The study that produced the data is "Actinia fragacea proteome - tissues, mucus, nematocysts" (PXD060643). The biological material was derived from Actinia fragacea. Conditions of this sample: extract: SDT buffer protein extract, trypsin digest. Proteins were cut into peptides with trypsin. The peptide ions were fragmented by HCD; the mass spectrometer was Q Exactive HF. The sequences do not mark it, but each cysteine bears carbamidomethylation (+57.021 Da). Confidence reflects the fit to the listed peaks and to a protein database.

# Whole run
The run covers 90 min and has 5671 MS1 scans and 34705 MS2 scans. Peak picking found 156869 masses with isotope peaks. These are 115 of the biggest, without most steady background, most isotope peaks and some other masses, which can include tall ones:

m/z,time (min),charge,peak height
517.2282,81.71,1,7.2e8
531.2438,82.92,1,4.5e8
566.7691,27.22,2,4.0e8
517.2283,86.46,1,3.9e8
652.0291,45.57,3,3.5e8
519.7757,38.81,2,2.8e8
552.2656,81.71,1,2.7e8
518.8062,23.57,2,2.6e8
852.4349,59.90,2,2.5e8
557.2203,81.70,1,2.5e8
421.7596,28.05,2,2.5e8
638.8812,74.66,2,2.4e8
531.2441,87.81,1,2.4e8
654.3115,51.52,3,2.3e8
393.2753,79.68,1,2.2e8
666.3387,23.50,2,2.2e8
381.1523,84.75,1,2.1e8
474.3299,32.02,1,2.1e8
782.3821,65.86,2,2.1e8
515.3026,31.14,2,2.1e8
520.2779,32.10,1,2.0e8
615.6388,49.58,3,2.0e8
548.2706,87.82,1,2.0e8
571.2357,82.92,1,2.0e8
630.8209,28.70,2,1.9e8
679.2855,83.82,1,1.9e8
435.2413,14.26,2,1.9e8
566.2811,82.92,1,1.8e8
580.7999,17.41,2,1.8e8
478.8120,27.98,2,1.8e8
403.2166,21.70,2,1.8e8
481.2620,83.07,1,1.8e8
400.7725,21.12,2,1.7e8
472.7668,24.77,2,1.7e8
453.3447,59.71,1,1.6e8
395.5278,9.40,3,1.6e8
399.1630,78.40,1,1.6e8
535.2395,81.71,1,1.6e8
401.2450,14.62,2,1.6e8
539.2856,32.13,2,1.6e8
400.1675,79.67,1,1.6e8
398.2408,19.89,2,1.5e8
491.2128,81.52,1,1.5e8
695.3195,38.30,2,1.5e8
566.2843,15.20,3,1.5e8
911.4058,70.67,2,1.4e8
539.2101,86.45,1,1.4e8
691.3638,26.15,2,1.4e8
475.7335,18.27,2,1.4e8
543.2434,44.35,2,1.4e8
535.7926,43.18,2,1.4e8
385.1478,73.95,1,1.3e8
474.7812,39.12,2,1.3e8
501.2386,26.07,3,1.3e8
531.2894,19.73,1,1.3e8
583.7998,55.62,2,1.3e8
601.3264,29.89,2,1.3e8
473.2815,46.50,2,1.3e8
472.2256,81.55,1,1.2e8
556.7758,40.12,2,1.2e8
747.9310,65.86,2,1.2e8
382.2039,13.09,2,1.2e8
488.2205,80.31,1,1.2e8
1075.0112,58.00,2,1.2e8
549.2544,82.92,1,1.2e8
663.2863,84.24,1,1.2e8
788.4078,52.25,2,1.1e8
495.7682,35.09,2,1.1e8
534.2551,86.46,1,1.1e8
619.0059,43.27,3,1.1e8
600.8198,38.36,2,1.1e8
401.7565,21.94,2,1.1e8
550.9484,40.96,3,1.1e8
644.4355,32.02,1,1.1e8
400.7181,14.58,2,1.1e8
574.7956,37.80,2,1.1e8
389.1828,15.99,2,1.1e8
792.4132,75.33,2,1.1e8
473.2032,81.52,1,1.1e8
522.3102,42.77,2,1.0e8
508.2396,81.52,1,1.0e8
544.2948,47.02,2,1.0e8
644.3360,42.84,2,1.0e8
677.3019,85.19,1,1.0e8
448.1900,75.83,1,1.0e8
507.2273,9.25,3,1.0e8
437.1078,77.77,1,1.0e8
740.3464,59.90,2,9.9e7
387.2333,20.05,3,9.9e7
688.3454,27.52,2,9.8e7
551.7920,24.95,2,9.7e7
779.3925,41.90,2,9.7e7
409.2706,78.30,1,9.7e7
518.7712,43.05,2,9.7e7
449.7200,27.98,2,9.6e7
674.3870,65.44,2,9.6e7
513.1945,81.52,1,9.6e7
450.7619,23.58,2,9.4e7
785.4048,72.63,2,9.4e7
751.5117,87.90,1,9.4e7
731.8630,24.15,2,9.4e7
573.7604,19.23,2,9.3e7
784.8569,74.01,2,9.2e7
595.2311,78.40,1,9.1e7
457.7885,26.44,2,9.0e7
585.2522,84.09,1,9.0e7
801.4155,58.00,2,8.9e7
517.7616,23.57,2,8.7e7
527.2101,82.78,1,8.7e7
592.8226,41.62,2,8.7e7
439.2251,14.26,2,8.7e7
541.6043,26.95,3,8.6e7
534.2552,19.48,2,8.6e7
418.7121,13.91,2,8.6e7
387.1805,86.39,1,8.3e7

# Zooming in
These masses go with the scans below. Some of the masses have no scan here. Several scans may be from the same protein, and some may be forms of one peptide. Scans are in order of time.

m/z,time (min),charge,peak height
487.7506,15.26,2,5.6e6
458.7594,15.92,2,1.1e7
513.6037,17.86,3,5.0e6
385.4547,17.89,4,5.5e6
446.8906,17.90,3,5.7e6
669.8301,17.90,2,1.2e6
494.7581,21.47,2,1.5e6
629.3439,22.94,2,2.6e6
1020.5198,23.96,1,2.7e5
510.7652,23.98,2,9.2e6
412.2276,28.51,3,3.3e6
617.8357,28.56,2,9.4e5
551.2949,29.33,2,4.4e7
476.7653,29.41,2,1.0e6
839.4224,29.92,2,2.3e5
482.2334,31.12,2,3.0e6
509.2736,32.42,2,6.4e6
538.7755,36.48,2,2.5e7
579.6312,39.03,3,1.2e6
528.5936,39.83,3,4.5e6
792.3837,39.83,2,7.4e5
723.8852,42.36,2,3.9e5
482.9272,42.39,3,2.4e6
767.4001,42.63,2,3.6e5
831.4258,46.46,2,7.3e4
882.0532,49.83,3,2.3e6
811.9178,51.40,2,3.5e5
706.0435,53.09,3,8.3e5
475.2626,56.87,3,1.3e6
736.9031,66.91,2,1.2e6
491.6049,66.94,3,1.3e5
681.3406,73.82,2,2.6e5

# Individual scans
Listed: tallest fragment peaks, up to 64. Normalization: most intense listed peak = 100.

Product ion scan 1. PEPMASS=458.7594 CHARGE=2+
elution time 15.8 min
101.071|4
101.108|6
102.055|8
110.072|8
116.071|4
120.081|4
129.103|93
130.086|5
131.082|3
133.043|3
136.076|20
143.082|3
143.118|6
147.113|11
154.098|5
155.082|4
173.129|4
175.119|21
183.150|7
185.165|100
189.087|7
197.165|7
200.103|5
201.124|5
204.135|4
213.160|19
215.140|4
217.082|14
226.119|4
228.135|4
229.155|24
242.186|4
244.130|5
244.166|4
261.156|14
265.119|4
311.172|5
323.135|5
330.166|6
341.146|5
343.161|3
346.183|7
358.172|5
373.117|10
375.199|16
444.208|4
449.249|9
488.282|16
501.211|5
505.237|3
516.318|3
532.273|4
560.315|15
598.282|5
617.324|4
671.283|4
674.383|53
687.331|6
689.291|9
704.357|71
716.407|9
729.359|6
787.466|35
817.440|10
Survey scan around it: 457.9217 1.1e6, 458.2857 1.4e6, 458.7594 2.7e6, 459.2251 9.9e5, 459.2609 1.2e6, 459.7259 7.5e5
Fragment assignments: {"185.165": "a2+", "129.103": "y1-H2O+", "704.357": "y6+", "213.160": "b2+", "375.199": "y3+", "488.282": "y4+", "261.156": "y2+", "147.113": "y1+", "817.440": "y7+", "102.055": "immonium E", "687.331": "y6-NH3+", "101.108": "immonium K", "330.166": "internal-ISE", "358.172": "y3-NH3+", "130.086": "y1-NH3+", "244.130": "y2-NH3+", "444.208": "internal-SELN", "617.324": "y5+"}
Call: VISELNNK
Estimated probability: 98%
Source protein: Major antigen-like (LOC116302485, A0A6P8ILG1, Actinia tenebrosa)

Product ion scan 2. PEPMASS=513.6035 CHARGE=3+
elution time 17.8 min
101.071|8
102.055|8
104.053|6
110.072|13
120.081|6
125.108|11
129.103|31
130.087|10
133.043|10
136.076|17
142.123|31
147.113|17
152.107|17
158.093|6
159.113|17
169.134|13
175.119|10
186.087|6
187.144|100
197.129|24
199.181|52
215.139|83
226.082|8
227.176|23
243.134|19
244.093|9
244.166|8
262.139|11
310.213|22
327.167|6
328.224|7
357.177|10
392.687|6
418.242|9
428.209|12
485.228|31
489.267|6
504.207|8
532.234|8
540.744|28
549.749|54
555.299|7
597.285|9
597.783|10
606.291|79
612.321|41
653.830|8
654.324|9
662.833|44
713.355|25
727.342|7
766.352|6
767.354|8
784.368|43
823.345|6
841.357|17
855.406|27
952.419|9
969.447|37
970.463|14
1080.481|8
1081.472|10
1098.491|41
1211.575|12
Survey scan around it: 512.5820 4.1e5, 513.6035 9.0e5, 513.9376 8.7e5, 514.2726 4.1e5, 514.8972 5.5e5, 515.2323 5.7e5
Fragment assignments: {"187.144": "a2+", "215.139": "b2+", "606.291": "y11++", "549.749": "y10++", "199.181": "internal-II-CO", "662.833": "y12++", "784.368": "y7+", "612.321": "y5+", "1098.491": "y10+", "969.447": "y9+", "129.103": "y1-H2O+", "485.228": "y9++", "540.744": "y10-H2O++", "855.406": "y8+", "713.355": "y13++", "197.129": "b2-H2O+", "227.176": "internal-II", "310.213": "b3-H2O+", "243.134": "internal-IE", "147.113": "y1+", "110.072": "immonium H", "428.209": "y8++", "1211.575": "y11+", "262.139": "y2+", "357.177": "internal-IEN", "1081.472": "y10-NH3+", "130.087": "y1-NH3+", "597.783": "y11-NH3++", "244.093": "internal-EN", "654.324": "y12-NH3++", "952.419": "y9-NH3+", "597.285": "y11-H2O++", "418.242": "y3+", "653.830": "y12-H2O++", "102.055": "immonium E", "226.082": "internal-EN-H2O", "1080.481": "y10-H2O+", "328.224": "b3+", "555.299": "y4+", "727.342": "y6+", "186.087": "internal-NA", "392.687": "y7++", "158.093": "internal-NA-CO", "766.352": "y7-H2O+"}
Call: LTIIENAGDGHRDK
Estimated probability: 99%
Source protein: Major antigen-like (LOC116302485, A0A6P8ILG1, Actinia tenebrosa)

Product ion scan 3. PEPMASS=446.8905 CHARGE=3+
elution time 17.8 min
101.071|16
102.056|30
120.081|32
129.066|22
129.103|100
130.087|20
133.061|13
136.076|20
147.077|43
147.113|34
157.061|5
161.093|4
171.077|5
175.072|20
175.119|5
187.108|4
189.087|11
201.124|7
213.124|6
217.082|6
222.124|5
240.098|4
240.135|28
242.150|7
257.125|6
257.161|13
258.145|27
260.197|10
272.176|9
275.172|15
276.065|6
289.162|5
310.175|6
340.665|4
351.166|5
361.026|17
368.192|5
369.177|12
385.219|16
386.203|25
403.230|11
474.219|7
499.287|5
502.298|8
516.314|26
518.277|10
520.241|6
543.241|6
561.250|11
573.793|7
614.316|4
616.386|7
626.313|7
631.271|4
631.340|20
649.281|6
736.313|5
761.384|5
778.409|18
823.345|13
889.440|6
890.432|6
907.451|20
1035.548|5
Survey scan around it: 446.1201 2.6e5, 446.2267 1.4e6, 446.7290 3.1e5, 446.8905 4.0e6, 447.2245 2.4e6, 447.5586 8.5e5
Fragment assignments: {"129.103": "y1-H2O+", "147.077": "a2+", "147.113": "y1+", "120.081": "immonium F", "102.056": "immonium E", "258.145": "y2-NH3+", "516.314": "y4+", "386.203": "y3-NH3+", "175.072": "b2+", "631.340": "y5+", "130.087": "y1-NH3+", "907.451": "y7+", "778.409": "y6+", "101.071": "immonium Q", "385.219": "y3-H2O+", "275.172": "y2+", "823.345": "b7+", "257.161": "y2-H2O+", "189.087": "internal-SE-CO", "561.250": "b5+", "403.230": "y3+", "518.277": "y8++", "573.793": "y9-H2O++", "626.313": "y10++", "242.150": "internal-LQ", "474.219": "internal-SEKE", "520.241": "internal-KEFD", "890.432": "y7-NH3+", "217.082": "internal-SE", "543.241": "b5-H2O+", "889.440": "y7-H2O+", "257.125": "internal-QQ", "499.287": "y4-NH3+", "1035.548": "y8+", "157.061": "b2-H2O+", "761.384": "y6-NH3+", "614.316": "y5-NH3+"}
Call: SSEKEFDLQQK
Estimated probability: 99%
Source protein: Major antigen-like (LOC116302485, A0A6P8ILG1, Actinia tenebrosa)

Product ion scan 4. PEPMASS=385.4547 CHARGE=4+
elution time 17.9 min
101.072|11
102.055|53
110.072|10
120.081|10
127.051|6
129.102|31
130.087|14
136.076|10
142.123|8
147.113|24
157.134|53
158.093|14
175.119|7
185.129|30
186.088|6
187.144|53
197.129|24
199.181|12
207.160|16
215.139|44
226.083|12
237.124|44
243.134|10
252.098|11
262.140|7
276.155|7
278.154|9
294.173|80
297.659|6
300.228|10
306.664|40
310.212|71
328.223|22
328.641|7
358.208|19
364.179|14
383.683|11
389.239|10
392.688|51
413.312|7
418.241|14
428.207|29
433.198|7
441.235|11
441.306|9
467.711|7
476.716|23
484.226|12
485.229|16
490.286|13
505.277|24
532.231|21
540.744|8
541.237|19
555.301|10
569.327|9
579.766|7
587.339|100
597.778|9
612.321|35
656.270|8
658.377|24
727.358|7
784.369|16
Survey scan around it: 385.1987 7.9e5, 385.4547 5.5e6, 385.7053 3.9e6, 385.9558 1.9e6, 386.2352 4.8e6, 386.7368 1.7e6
Same neutral mass as scan 2, in a different charge state and at about the same time. Recurring here: that scan's y2+, y3+, y4+, y5+, y7+, y7++, y8++ and y9++.
Fragment assignments: {"310.212": "b3-H2O+", "102.055": "immonium E", "187.144": "a2+", "392.688": "y7++", "215.139": "b2+", "306.664": "y5++", "612.321": "y5+", "129.102": "y1-H2O+", "428.207": "y8++", "197.129": "b2-H2O+", "147.113": "y1+", "476.716": "y9-NH3++", "328.223": "b3+", "541.237": "y10-NH3++", "485.229": "y9++", "784.369": "y7+", "418.241": "y3+", "364.179": "y6++", "130.087": "y1-NH3+", "158.093": "internal-NA-CO", "383.683": "y7-H2O++", "300.228": "a3+", "555.301": "y4+", "110.072": "immonium H", "243.134": "internal-IE", "441.306": "b4+", "278.154": "y4++", "597.778": "y11-NH3++", "540.744": "y10-H2O++", "262.140": "y2+", "413.312": "a4+", "297.659": "y5-H2O++", "186.088": "internal-NA"}
Call: LTIIENAGDGHRDK
Estimated probability: 99%
Source protein: Major antigen-like (LOC116302485, A0A6P8ILG1, Actinia tenebrosa)

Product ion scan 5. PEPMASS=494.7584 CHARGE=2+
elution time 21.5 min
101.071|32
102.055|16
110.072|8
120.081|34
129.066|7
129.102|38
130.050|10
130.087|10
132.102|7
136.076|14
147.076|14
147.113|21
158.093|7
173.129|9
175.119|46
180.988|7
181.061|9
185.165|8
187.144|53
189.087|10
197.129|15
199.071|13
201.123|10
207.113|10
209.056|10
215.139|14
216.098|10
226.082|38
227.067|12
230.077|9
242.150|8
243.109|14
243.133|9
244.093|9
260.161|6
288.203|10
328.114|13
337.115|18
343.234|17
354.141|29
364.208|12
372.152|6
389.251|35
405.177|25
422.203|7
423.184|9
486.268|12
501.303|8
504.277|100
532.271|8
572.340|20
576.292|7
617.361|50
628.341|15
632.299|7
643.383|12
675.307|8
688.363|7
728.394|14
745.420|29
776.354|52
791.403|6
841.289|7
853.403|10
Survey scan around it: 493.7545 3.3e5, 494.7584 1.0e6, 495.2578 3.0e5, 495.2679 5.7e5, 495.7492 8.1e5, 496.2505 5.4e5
Fragment assignments: {"504.277": "y4+", "617.361": "y5+", "175.119": "y1+", "226.082": "b2-H2O+", "389.251": "y3+", "101.071": "immonium Q", "745.420": "y6+", "354.141": "b3-H2O+", "102.055": "a1+", "728.394": "y6-NH3+", "227.067": "b2-NH3+", "364.208": "y6-H2O++", "486.268": "y4-H2O+", "216.098": "a2+", "288.203": "y2+", "244.093": "b2+", "158.093": "y1-NH3+", "372.152": "b3+"}
Call: ENQIDTLR
Estimated probability: 99%
Source protein: Major antigen-like (LOC116302485, A0A6P8ILG1, Actinia tenebrosa)

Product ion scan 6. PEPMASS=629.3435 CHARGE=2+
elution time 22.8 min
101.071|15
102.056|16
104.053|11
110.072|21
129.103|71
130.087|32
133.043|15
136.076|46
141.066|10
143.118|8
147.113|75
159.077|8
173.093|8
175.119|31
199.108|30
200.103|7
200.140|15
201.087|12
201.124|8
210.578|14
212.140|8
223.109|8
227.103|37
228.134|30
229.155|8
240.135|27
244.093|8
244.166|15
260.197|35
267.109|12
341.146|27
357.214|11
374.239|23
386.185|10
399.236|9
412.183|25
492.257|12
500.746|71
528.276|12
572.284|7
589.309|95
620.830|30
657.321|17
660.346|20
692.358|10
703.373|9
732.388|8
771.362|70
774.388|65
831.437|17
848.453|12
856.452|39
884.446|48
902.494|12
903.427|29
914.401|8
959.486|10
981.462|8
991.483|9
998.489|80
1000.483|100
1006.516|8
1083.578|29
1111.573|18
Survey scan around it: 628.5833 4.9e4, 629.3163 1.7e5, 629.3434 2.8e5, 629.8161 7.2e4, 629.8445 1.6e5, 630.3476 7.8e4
Fragment assignments: {"998.489": "b8+", "147.113": "y1+", "129.103": "y1-H2O+", "771.362": "b6+", "884.446": "b7+", "856.452": "a7+", "260.197": "y2+", "130.087": "y1-NH3+", "620.830": "p-NH3++", "1083.578": "a9+", "374.239": "y3+", "1111.573": "b9+", "657.321": "b5+", "102.056": "immonium E", "528.276": "b4+", "357.214": "y3-NH3+", "386.185": "b6++", "399.236": "b3+", "981.462": "b8-NH3+"}
Call: RLEEENINLK
Estimated probability: 99%
Source protein: Major antigen-like (LOC116302485, A0A6P8ILG1, Actinia tenebrosa)

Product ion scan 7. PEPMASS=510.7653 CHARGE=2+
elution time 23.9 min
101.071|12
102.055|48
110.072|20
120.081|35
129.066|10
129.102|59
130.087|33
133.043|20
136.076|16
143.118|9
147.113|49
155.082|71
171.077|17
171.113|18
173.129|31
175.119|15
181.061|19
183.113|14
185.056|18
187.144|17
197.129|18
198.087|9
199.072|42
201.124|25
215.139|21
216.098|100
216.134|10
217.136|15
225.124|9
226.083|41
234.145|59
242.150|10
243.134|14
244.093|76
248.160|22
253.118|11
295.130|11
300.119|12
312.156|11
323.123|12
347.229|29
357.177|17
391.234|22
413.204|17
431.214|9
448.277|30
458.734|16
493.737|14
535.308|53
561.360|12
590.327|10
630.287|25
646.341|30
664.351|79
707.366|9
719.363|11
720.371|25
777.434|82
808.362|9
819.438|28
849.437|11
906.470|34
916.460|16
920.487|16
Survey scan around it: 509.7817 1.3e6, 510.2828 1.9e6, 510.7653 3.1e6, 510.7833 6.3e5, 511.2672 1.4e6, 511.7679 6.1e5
Fragment assignments: {"216.098": "a2+", "777.434": "y7+", "664.351": "y6+", "244.093": "b2+", "129.102": "y1-H2O+", "234.145": "y2+", "535.308": "y5+", "147.113": "y1+", "102.055": "immonium E", "226.083": "b2-H2O+", "906.470": "y8+", "130.087": "y1-NH3+", "173.129": "internal-LS-CO", "448.277": "y4+", "646.341": "y6-H2O+", "347.229": "y3+", "201.124": "internal-LS", "215.139": "internal-TL", "197.129": "internal-TL-H2O", "357.177": "b3+", "187.144": "internal-TL-CO", "183.113": "internal-LS-H2O", "243.134": "internal-EL", "216.134": "y2-H2O+", "431.214": "internal-LEST", "225.124": "internal-EL-H2O"}
Call: NELESTLSK
Estimated probability: 99%
Source protein: Major antigen-like (LOC116302485, A0A6P8ILG1, Actinia tenebrosa)

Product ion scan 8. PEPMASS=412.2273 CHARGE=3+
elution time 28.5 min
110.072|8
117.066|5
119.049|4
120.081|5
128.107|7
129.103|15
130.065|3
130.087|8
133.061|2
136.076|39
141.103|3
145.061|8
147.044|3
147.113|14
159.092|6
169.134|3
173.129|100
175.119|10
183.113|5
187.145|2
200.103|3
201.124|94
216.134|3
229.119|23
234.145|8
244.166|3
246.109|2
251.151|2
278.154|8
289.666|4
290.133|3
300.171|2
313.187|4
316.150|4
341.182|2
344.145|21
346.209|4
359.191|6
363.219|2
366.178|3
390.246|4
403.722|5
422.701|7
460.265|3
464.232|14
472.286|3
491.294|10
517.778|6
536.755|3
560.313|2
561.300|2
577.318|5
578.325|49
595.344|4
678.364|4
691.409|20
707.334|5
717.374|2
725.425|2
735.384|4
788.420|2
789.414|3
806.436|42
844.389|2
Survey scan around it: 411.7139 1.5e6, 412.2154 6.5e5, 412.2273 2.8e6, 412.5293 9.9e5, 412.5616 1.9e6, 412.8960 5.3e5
Fragment assignments: {"173.129": "a2+", "201.124": "b2+", "578.325": "y5+", "806.436": "y7+", "229.119": "internal-ID", "344.145": "internal-DID", "691.409": "y6+", "175.119": "y1+", "491.294": "y4+", "517.778": "y9++", "183.113": "b2-H2O+", "403.722": "y7++", "390.246": "y3+", "346.209": "y6++", "316.150": "b3+", "289.666": "y5++", "216.134": "internal-SK", "789.414": "y7-NH3+", "460.265": "y8++", "560.313": "y5-H2O+", "561.300": "y5-NH3+", "788.420": "y7-H2O+"}
Call: SIDIDISTSKR
Estimated probability: 99%
Source protein: Major antigen-like (LOC116302485, A0A6P8ILG1, Actinia tenebrosa)

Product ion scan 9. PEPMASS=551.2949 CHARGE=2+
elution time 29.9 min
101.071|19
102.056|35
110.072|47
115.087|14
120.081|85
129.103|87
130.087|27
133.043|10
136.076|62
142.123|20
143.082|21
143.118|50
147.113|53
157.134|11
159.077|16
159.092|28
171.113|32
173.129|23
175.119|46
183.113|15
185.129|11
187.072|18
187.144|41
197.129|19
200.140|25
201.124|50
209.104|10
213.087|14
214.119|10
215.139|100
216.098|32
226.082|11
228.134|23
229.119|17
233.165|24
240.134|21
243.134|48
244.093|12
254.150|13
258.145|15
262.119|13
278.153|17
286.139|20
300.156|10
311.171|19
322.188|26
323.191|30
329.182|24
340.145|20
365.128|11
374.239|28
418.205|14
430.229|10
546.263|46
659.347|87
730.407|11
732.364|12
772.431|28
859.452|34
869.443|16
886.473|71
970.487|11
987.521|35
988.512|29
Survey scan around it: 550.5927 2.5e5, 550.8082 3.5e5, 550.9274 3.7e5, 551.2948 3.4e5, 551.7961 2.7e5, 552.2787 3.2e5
Against scan 6, the neutral mass is about 156.10 Da lighter. Recurring here: scan 6's y1+ and y3+. Moved by the same mass: that scan's b3+ to 243.134 (b2+ here).
Fragment assignments: {"215.139": "a2+", "129.103": "y1-H2O+", "147.113": "y1+", "243.134": "b2+", "102.056": "immonium E", "859.452": "y7+", "374.239": "y3+", "130.087": "y1-NH3+", "730.407": "y6+", "970.487": "y8-H2O+", "430.229": "y7++"}
Call: LEEENINLK
Estimated probability: 99%
Source protein: Major antigen-like (LOC116302485, A0A6P8ILG1, Actinia tenebrosa)

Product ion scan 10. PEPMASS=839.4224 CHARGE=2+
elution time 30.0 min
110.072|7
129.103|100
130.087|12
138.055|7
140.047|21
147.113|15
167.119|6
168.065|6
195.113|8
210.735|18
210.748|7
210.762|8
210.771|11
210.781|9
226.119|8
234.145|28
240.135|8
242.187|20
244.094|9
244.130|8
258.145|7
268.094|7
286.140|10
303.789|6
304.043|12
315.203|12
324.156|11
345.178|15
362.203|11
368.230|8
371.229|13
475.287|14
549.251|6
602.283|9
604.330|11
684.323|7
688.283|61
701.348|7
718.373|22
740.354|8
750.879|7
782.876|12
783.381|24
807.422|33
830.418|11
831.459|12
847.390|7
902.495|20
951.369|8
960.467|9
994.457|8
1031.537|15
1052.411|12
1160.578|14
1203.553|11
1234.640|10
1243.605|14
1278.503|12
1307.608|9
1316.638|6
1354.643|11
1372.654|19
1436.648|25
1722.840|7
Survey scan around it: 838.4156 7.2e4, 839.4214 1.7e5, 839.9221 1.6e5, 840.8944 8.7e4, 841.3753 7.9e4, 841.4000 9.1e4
Fragment assignments: {"129.103": "y1-H2O+", "807.422": "p-CH4SO++", "234.145": "y2+", "1436.648": "y12+", "718.373": "y6+", "242.187": "b2+", "902.495": "y8+", "1372.654": "y12-CH4SO+", "345.178": "y3-NH3+", "147.113": "y1+", "1031.537": "y9+", "1160.578": "y10+", "475.287": "y4+", "371.229": "b3+", "130.087": "y1-NH3+", "831.459": "y7+", "782.876": "y13++", "1203.553": "b10+", "362.203": "y3+", "830.418": "p-H2O++", "604.330": "y5+", "1307.608": "y11+", "960.467": "b8+", "602.283": "b10++", "750.879": "y13-CH4SO++", "701.348": "y6-NH3+", "847.390": "b7+", "1316.638": "b11+"}
Call: IKEM[Oxidation]EEALNELQSK
Estimated probability: 99%
Source protein: Major antigen-like (LOC116302485, A0A6P8ILG1, Actinia tenebrosa)

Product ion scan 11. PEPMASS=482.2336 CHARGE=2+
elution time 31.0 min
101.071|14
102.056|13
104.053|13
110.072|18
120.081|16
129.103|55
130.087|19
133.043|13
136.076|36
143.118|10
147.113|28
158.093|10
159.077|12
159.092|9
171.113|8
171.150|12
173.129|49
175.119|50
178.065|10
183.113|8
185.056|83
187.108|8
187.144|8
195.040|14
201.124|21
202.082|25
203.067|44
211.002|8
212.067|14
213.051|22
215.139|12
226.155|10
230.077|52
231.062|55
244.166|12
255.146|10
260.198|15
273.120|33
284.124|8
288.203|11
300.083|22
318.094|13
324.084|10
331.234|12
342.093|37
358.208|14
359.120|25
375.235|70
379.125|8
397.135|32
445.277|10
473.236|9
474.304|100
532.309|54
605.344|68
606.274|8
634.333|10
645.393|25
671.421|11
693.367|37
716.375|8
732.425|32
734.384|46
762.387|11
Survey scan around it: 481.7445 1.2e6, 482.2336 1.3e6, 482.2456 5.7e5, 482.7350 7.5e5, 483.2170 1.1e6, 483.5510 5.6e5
Fragment assignments: {"474.304": "y4+", "375.235": "y3+", "605.344": "y5+", "230.077": "b2+", "175.119": "y1+", "734.384": "y6+", "342.093": "b3-NH3+", "202.082": "a2+", "359.120": "b3+", "213.051": "b2-NH3+", "212.067": "b2-H2O+", "358.208": "y3-NH3+", "102.056": "immonium E", "104.053": "immonium M", "288.203": "y2+", "158.093": "y1-NH3+", "716.375": "y6-H2O+"}
Call: DNEMVSLR
Estimated probability: 99%
Source protein: Major antigen-like (LOC116302485, A0A6P8ILG1, Actinia tenebrosa)

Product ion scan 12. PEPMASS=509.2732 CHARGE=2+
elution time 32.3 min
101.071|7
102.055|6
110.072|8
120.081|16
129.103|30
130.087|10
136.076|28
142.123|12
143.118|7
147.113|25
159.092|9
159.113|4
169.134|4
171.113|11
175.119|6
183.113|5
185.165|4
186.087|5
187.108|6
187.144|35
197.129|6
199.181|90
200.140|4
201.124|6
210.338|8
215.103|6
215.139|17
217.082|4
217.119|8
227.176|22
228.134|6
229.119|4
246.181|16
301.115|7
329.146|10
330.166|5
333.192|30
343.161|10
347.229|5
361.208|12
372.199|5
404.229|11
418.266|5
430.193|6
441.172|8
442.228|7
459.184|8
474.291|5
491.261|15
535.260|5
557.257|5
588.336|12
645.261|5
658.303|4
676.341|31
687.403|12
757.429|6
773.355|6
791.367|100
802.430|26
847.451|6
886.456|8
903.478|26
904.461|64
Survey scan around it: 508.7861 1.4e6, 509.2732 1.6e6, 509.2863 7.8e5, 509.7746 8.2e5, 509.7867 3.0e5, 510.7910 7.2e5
Fragment assignments: {"791.367": "y7+", "199.181": "a2+", "676.341": "y6+", "129.103": "y1-H2O+", "333.192": "y2+", "147.113": "y1+", "227.176": "b2+", "491.261": "y4+", "404.229": "y3+", "130.087": "y1-NH3+", "159.092": "immonium W", "101.071": "immonium Q", "301.115": "internal-DGQ", "201.124": "internal-LD-CO", "773.355": "y7-H2O+", "186.087": "internal-GQ", "229.119": "internal-LD"}
Call: ILDGQSAWK
Estimated probability: 99%
Source protein: Major antigen-like (LOC116302485, A0A6P8ILG1, Actinia tenebrosa)

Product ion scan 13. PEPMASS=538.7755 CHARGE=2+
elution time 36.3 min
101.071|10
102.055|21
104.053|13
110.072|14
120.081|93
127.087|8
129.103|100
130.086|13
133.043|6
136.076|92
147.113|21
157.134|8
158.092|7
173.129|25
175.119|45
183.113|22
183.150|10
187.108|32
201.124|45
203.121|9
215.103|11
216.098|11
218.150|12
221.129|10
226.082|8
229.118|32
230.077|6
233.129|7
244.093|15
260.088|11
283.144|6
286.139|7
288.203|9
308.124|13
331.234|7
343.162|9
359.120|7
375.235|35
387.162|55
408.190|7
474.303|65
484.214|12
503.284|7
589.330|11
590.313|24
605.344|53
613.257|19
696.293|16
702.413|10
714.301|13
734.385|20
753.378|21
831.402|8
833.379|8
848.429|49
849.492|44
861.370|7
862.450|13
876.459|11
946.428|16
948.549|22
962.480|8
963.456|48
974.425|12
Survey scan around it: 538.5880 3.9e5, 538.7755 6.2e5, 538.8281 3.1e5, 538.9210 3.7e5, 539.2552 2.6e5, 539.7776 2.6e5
Compared with scan 11, the neutral mass is about 113.08 Da heavier. Recurring here: scan 11's y1+, y2+, y3+, y4+, y5+ and y6+. Moved by the same mass: that scan's b2+ to 343.162 (b3+ here).
Fragment assignments: {"474.303": "y4+", "605.344": "y5+", "848.429": "y7+", "963.456": "y8+", "175.119": "y1+", "201.124": "a2+", "375.235": "y3+", "229.118": "b2+", "102.055": "immonium E", "734.385": "y6+", "946.428": "y8-NH3+", "104.053": "immonium M", "288.203": "y2+", "343.162": "b3+", "831.402": "y7-NH3+", "158.092": "y1-NH3+", "359.120": "internal-DNE"}
Call: LDNEMVSLR
Estimated probability: 99%
Source protein: Major antigen-like (LOC116302485, A0A6P8ILG1, Actinia tenebrosa)

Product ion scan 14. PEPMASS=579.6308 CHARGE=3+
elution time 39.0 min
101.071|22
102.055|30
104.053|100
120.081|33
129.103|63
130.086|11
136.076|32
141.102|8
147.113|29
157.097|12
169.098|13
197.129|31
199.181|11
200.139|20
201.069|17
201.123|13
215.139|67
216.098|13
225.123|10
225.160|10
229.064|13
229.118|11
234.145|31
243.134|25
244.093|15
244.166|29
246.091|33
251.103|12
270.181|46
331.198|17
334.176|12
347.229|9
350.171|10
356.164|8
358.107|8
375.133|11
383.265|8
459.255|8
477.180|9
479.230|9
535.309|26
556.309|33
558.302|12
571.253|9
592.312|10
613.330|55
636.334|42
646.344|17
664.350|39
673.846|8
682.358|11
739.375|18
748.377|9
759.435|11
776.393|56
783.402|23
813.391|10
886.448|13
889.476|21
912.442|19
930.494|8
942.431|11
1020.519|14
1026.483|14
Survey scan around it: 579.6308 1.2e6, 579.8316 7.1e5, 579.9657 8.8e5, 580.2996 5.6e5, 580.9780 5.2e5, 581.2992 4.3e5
Compared with scan 7, the neutral mass is about 716.35 Da heavier. The peaks in common include that scan's y1+, y2+, y3+, y5+ and y6+.
Fragment assignments: {"104.053": "immonium M", "215.139": "a2+", "129.103": "y1-H2O+", "664.350": "y6+", "234.145": "y2+", "102.055": "a1+", "147.113": "y1+", "535.309": "y5+", "243.134": "b2+", "646.344": "y6-H2O+", "1020.519": "y9+", "682.358": "y12++", "130.086": "y1-NH3+", "942.431": "b8-H2O+", "225.123": "b2-H2O+", "813.391": "b7-H2O+", "347.229": "y3+", "571.253": "b5-H2O+", "673.846": "y12-NH3++", "356.164": "b3-H2O+"}
Call: ELMNTKNELESTLSK
Estimated probability: 99%
Source protein: Major antigen-like (LOC116302485, A0A6P8ILG1, Actinia tenebrosa)

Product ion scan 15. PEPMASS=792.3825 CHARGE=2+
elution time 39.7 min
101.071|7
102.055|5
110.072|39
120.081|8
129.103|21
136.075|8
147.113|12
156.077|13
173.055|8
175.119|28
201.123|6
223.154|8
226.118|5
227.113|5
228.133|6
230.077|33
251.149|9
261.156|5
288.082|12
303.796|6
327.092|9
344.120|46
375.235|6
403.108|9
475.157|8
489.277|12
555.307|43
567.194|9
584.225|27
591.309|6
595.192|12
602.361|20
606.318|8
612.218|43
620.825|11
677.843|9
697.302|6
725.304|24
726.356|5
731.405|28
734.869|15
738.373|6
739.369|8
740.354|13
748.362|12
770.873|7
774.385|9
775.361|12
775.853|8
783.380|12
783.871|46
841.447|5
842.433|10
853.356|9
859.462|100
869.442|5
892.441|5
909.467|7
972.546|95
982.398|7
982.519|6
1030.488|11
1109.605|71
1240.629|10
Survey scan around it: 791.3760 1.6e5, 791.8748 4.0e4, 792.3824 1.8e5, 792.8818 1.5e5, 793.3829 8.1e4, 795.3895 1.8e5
Fragment assignments: {"859.462": "y7+", "972.546": "y8+", "1109.605": "y9+", "344.120": "b3+", "783.871": "p-NH3++", "612.218": "b5+", "555.307": "y9++", "110.072": "immonium H", "230.077": "b2+", "731.405": "y6+", "175.119": "y1+", "584.225": "a5+", "725.304": "b6+", "602.361": "y5+", "734.869": "y12++", "783.380": "p-H2O++", "489.277": "y4+", "595.192": "b5-NH3+", "620.825": "y10++", "842.433": "y7-NH3+", "327.092": "b3-NH3+", "251.149": "internal-HI", "677.843": "y11++", "853.356": "b7+", "223.154": "internal-HI-CO", "475.157": "b4+", "982.398": "b8+", "101.071": "immonium Q", "228.133": "internal-LN", "375.235": "y3+", "201.123": "internal-SL", "841.447": "y7-H2O+", "726.356": "y12-NH3++", "102.055": "immonium E"}
Call: DNNMHIQELNSLR
Estimated probability: 99%
Source protein: Major antigen-like (LOC116302485, A0A6P8ILG1, Actinia tenebrosa)

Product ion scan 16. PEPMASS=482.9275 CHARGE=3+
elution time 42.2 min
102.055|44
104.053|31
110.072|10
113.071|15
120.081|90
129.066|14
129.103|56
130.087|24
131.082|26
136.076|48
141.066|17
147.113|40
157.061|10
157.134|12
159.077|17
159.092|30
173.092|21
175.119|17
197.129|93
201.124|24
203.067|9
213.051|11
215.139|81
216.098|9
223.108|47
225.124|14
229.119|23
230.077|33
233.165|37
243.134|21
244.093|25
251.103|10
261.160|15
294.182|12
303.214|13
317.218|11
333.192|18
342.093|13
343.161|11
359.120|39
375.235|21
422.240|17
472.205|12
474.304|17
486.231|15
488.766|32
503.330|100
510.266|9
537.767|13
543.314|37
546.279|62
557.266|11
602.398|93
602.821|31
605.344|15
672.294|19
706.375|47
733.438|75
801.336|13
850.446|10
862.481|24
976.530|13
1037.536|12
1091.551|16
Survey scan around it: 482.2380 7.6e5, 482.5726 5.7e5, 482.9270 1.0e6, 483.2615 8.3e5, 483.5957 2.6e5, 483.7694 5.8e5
Fragment assignments: {"503.330": "y4+", "602.398": "y5+", "215.139": "a2+", "733.438": "y6+", "546.279": "y9++", "129.103": "y1-H2O+", "102.055": "a1+", "147.113": "y1+", "359.120": "internal-DNE", "230.077": "internal-DN", "488.766": "y8++", "104.053": "immonium M", "602.821": "y10++", "244.093": "internal-NE", "201.124": "internal-SL", "862.481": "y7+", "130.087": "y1-NH3+", "229.119": "internal-LD", "243.134": "b2+", "1091.551": "y9+", "225.124": "b2-H2O+", "976.530": "y8+", "537.767": "y9-NH3++", "303.214": "y2+", "472.205": "internal-LDNE", "343.161": "internal-LDN", "216.098": "internal-NE-CO"}
Call: ELLDNEMVSLRK
Estimated probability: 99%
Source protein: Major antigen-like (LOC116302485, A0A6P8ILG1, Actinia tenebrosa)

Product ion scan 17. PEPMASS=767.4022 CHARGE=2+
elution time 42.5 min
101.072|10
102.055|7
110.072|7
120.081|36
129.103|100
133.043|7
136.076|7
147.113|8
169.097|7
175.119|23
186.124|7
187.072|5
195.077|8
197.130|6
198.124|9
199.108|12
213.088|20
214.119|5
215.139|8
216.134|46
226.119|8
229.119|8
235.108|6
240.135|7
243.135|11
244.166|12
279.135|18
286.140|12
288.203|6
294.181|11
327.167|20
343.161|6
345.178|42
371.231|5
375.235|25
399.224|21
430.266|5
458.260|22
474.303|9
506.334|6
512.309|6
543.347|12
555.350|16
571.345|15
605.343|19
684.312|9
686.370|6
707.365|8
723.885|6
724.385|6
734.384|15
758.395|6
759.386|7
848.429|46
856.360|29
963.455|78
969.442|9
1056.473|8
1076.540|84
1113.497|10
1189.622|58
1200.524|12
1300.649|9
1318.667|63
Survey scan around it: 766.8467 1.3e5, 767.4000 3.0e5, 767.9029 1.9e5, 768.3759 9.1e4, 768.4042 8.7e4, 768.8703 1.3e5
Against scan 13, the neutral mass is about 457.25 Da heavier. Recurring here: scan 13's y1+, y2+, y3+, y4+, y5+, y6+, y7+ and y8+. Shifted by that mass: scan 13's b2+ to 686.370 (b6+ here).
Fragment assignments: {"1076.540": "y9+", "963.455": "y8+", "1318.667": "y11+", "1189.622": "y10+", "848.429": "y7+", "216.134": "b2+", "345.178": "b3+", "375.235": "y3+", "175.119": "y1+", "458.260": "b4+", "327.167": "b3-H2O+", "605.343": "y5+", "571.345": "b5+", "734.384": "y6+", "199.108": "b2-NH3+", "543.347": "a5+", "243.135": "internal-EL", "474.303": "y4+", "1300.649": "y11-H2O+", "198.124": "b2-H2O+", "229.119": "internal-LD", "215.139": "internal-EL-CO", "102.055": "immonium E", "686.370": "b6+", "758.395": "p-H2O++", "343.161": "internal-LDN", "724.385": "y12++ 13C", "723.885": "y12++", "288.203": "y2+", "430.266": "a4+", "371.231": "internal-KEL"}
Call: SKELLDNEMVSLR
Estimated probability: 99%
Source protein: Major antigen-like (LOC116302485, A0A6P8ILG1, Actinia tenebrosa)

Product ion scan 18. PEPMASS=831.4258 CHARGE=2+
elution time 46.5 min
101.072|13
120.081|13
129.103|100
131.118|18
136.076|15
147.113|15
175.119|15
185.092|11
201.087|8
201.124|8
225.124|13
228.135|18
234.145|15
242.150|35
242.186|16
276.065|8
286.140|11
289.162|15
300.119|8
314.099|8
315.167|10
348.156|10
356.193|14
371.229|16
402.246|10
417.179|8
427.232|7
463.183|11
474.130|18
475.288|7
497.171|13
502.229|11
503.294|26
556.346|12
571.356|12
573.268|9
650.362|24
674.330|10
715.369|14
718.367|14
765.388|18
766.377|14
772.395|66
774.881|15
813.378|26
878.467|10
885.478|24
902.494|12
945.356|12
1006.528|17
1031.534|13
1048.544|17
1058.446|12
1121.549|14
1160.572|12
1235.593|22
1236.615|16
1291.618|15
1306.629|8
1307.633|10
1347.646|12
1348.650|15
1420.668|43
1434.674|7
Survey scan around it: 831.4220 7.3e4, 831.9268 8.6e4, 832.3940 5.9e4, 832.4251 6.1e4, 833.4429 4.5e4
Relative to scan 10, this peptide measures about 15.99 Da lighter. The peaks in common include scan 10's b3+, y1+, y2+, y4+, y6+, y8+, y9+ and y10+. Shifted by that mass, divided by the ion's charge: that scan's y11+ to 1291.618, y12+ to 1420.668, y13++ to 774.881.
Fragment assignments: {"129.103": "y1-H2O+", "1420.668": "y12+", "813.378": "b7-H2O+", "242.186": "b2+", "371.229": "b3+", "147.113": "y1+", "774.881": "y13++", "1291.618": "y11+", "234.145": "y2+", "718.367": "y6+", "766.377": "y13-NH3++", "101.072": "immonium Q", "1031.534": "y9+", "1160.572": "y10+", "902.494": "y8+", "475.288": "y4+"}
Call: IKEMEEALNELQSK
Estimated probability: 99%
Source protein: Major antigen-like (LOC116302485, A0A6P8ILG1, Actinia tenebrosa)

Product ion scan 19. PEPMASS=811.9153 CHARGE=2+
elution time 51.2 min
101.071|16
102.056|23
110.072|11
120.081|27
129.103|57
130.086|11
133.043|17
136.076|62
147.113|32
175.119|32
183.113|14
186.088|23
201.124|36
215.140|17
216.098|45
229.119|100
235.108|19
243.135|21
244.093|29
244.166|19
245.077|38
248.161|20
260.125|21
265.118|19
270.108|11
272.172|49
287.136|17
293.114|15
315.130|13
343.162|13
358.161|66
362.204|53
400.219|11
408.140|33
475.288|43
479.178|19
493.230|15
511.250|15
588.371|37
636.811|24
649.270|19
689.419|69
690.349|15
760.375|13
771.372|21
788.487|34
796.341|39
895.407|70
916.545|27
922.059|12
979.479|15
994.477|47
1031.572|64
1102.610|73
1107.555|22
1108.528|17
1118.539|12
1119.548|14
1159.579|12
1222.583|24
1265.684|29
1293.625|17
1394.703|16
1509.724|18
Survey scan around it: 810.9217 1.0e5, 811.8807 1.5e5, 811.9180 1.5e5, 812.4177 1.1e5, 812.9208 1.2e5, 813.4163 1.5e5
Fragment assignments: {"229.119": "b2+", "1102.610": "y10+", "689.419": "y6+", "358.161": "b3+", "1031.572": "y9+", "136.076": "immonium Y", "129.103": "y1-H2O+", "362.204": "y3+", "216.098": "internal-NT", "475.288": "y4+", "245.077": "internal-DE", "588.371": "y5+", "201.124": "a2+", "788.487": "y7+", "408.140": "internal-DEY", "147.113": "y1+", "1265.684": "y11+", "244.093": "internal-DQ", "916.545": "y8+", "102.056": "immonium E", "248.161": "y2+", "265.118": "internal-EY-CO", "479.178": "internal-DEYA", "235.108": "internal-YA", "215.140": "internal-TL", "101.071": "immonium Q", "1394.703": "y12+", "293.114": "internal-EY", "315.130": "internal-ADQ", "343.162": "internal-DQV", "130.086": "y1-NH3+"}
Call: IDEYADQVTLLNTK
Estimated probability: 90%
Source protein: Major antigen-like (LOC116302485, A0A6P8ILG1, Actinia tenebrosa)

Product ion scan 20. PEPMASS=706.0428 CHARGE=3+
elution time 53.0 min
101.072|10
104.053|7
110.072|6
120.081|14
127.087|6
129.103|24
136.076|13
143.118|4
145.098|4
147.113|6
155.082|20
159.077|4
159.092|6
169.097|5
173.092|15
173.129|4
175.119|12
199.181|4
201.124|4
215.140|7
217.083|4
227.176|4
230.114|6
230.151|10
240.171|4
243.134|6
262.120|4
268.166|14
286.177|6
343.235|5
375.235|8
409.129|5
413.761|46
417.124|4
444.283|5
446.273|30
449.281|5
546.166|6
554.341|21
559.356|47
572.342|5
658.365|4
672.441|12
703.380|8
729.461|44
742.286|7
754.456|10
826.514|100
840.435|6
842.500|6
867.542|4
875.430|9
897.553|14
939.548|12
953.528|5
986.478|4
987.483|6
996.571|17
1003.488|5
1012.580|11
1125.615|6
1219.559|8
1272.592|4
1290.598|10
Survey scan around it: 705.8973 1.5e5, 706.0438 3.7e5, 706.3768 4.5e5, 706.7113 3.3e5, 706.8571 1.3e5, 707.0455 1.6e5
Fragment assignments: none made
Call: no confident match

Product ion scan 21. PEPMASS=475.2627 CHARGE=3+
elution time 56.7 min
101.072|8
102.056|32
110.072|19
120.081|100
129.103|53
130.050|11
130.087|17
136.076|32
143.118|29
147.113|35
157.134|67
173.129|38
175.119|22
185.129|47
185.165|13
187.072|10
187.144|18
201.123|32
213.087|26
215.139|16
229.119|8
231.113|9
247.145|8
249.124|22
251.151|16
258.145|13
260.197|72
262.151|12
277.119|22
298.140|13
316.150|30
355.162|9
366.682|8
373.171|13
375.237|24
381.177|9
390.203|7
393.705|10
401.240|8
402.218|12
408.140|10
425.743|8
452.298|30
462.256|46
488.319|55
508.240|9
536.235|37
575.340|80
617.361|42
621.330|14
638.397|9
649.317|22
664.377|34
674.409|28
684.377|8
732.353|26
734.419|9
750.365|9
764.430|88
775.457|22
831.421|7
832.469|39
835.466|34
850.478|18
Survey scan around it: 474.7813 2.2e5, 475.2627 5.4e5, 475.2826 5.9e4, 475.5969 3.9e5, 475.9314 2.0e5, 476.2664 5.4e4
Fragment assignments: {"575.340": "y5+", "260.197": "y2+", "129.103": "y1-H2O+", "462.256": "y4+", "536.235": "b4+", "147.113": "y1+", "136.076": "immonium Y", "102.056": "immonium E", "316.150": "internal-LSD", "674.409": "y6+", "732.353": "b6-H2O+", "649.317": "b5+", "775.457": "y7+", "130.087": "y1-NH3+", "258.145": "b2+", "298.140": "internal-LSD-H2O", "373.171": "b3+", "408.140": "internal-EDY", "508.240": "a4+", "750.365": "b6+", "355.162": "b3-H2O+", "401.240": "internal-TVLS", "366.682": "b6-H2O++", "831.421": "b7-H2O+"}
Call: KEDYLTVLSDLK
Estimated probability: 99%
Source protein: Major antigen-like (LOC116302485, A0A6P8ILG1, Actinia tenebrosa)

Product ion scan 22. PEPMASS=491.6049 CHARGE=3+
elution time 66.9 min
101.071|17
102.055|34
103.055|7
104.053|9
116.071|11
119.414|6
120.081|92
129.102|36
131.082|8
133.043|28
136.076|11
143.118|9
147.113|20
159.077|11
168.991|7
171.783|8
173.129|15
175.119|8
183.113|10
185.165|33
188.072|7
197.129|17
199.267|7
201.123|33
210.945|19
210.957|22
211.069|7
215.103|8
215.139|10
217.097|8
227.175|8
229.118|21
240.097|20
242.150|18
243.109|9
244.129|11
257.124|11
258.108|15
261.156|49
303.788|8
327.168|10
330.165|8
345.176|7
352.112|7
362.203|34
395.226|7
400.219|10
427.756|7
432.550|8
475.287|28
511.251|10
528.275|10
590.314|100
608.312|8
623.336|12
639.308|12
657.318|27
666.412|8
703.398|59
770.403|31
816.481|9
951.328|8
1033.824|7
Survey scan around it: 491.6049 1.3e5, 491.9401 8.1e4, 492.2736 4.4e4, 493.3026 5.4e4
Fragment assignments: {"590.314": "y5+", "703.398": "y6+", "261.156": "y2+", "129.102": "y1-H2O+", "362.203": "y3+", "102.055": "immonium E", "770.403": "b7+", "475.287": "y4+", "657.318": "b6+", "147.113": "y1+", "101.071": "immonium Q", "639.308": "b6-H2O+", "159.077": "b2+", "244.129": "y2-NH3+", "400.219": "b4+", "528.275": "b5+", "511.251": "b5-NH3+", "816.481": "y7+", "131.082": "y2++", "330.165": "internal-DLT", "345.176": "y3-NH3+"}
Call: ASLQQEILDLTNK
Estimated probability: 99%
Source protein: Major antigen-like (LOC116302485, A0A6P8ILG1, Actinia tenebrosa)

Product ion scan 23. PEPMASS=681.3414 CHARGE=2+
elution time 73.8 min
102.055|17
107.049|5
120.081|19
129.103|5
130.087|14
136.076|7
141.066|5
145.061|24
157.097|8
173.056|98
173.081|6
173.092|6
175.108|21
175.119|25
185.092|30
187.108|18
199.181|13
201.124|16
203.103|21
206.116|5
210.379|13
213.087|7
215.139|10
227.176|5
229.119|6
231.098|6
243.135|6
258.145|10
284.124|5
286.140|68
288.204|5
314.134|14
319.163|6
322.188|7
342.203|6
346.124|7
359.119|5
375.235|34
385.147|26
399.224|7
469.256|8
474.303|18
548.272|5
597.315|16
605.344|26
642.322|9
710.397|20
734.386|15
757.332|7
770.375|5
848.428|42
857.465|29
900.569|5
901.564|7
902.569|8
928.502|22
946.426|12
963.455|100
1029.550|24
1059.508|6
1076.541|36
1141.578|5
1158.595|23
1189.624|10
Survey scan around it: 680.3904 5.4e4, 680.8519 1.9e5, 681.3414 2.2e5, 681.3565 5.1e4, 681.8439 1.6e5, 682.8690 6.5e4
Against scan 17, this peptide measures about 172.12 Da lighter. Recurring here: that scan's y3+, y4+, y5+, y6+, y7+, y8+, y9+ and y10+. Shifted by that mass: scan 17's b3+ to 173.056 (b1+ here), b4+ to 286.140 (b2+ here), b5+ to 399.224 (b3+ here).
Fragment assignments: {"963.455": "y8+", "173.056": "b1+", "286.140": "b2+", "848.428": "y7+", "1076.541": "y9+", "375.235": "y3+", "605.344": "y5+", "175.119": "y1+", "145.061": "a1+", "474.303": "y4+", "187.108": "internal-VS", "102.055": "immonium E", "201.124": "internal-SL", "734.386": "y6+", "199.181": "internal-LL-CO", "946.426": "y8-NH3+", "1189.624": "y10+", "258.145": "a2+", "399.224": "b3+", "757.332": "b6+", "342.203": "internal-LLD", "1059.508": "y9-NH3+", "229.119": "internal-LD", "288.204": "y2+", "227.176": "internal-LL", "359.119": "internal-DNE"}
Call: [Carbamyl]-ELLDNEMVSLR
Estimated probability: 90%
Source protein: Major antigen-like (LOC116302485, A0A6P8ILG1, Actinia tenebrosa)

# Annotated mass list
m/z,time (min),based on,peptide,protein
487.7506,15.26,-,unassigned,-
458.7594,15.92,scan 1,VISELNNK,Major antigen-like (A0A6P8ILG1)
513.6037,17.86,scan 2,LTIIENAGDGHRDK,Major antigen-like (A0A6P8ILG1)
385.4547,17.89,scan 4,LTIIENAGDGHRDK,Major antigen-like (A0A6P8ILG1)
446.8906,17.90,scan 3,SSEKEFDLQQK,Major antigen-like (A0A6P8ILG1)
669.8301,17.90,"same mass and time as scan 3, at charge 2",SSEKEFDLQQK,Major antigen-like (A0A6P8ILG1)
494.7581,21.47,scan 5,ENQIDTLR,Major antigen-like (A0A6P8ILG1)
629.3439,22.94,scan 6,RLEEENINLK,Major antigen-like (A0A6P8ILG1)
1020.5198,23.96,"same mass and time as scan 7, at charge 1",NELESTLSK,Major antigen-like (A0A6P8ILG1)
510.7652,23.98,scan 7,NELESTLSK,Major antigen-like (A0A6P8ILG1)
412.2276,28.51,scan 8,SIDIDISTSKR,Major antigen-like (A0A6P8ILG1)
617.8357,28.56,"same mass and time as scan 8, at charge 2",SIDIDISTSKR,Major antigen-like (A0A6P8ILG1)
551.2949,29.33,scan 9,LEEENINLK,Major antigen-like (A0A6P8ILG1)
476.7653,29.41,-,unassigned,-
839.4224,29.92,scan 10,IKEM[Oxidation]EEALNELQSK,Major antigen-like (A0A6P8ILG1)
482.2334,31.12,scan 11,DNEMVSLR,Major antigen-like (A0A6P8ILG1)
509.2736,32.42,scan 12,ILDGQSAWK,Major antigen-like (A0A6P8ILG1)
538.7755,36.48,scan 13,LDNEMVSLR,Major antigen-like (A0A6P8ILG1)
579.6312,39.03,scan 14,ELMNTKNELESTLSK,Major antigen-like (A0A6P8ILG1)
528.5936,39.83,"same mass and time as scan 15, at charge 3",DNNMHIQELNSLR,Major antigen-like (A0A6P8ILG1)
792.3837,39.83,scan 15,DNNMHIQELNSLR,Major antigen-like (A0A6P8ILG1)
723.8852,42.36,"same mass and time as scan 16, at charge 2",ELLDNEMVSLRK,Major antigen-like (A0A6P8ILG1)
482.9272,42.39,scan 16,ELLDNEMVSLRK,Major antigen-like (A0A6P8ILG1)
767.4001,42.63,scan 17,SKELLDNEMVSLR,Major antigen-like (A0A6P8ILG1)
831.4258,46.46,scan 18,IKEMEEALNELQSK,Major antigen-like (A0A6P8ILG1)
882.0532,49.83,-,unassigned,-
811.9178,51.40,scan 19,IDEYADQVTLLNTK,Major antigen-like (A0A6P8ILG1)
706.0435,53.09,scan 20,unassigned,-
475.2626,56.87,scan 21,KEDYLTVLSDLK,Major antigen-like (A0A6P8ILG1)
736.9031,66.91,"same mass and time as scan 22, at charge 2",ASLQQEILDLTNK,Major antigen-like (A0A6P8ILG1)
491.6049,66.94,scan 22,ASLQQEILDLTNK,Major antigen-like (A0A6P8ILG1)
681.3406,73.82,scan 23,[Carbamyl]-ELLDNEMVSLR,Major antigen-like (A0A6P8ILG1)

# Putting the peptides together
- Scans 1, 2, 3, 4, 5, 6, 7, 8, 9, 10, 11, 12, 13, 14, 15, 16, 17, 18, 19, 21, 22 and 23: 20 peptides of Major antigen-like (LOC116302485, A0A6P8ILG1, Actinia tenebrosa). These scans cover residues 954-961, 1012-1019, 1122-1133, 1173-1187, 1413-1425, 1566-1579, 1582-1591, 1604-1614, 1741-1753, 1896-1909, 2041-2051, 2065-2078, 2096-2104 and 2108-2121 of its 2835 residues.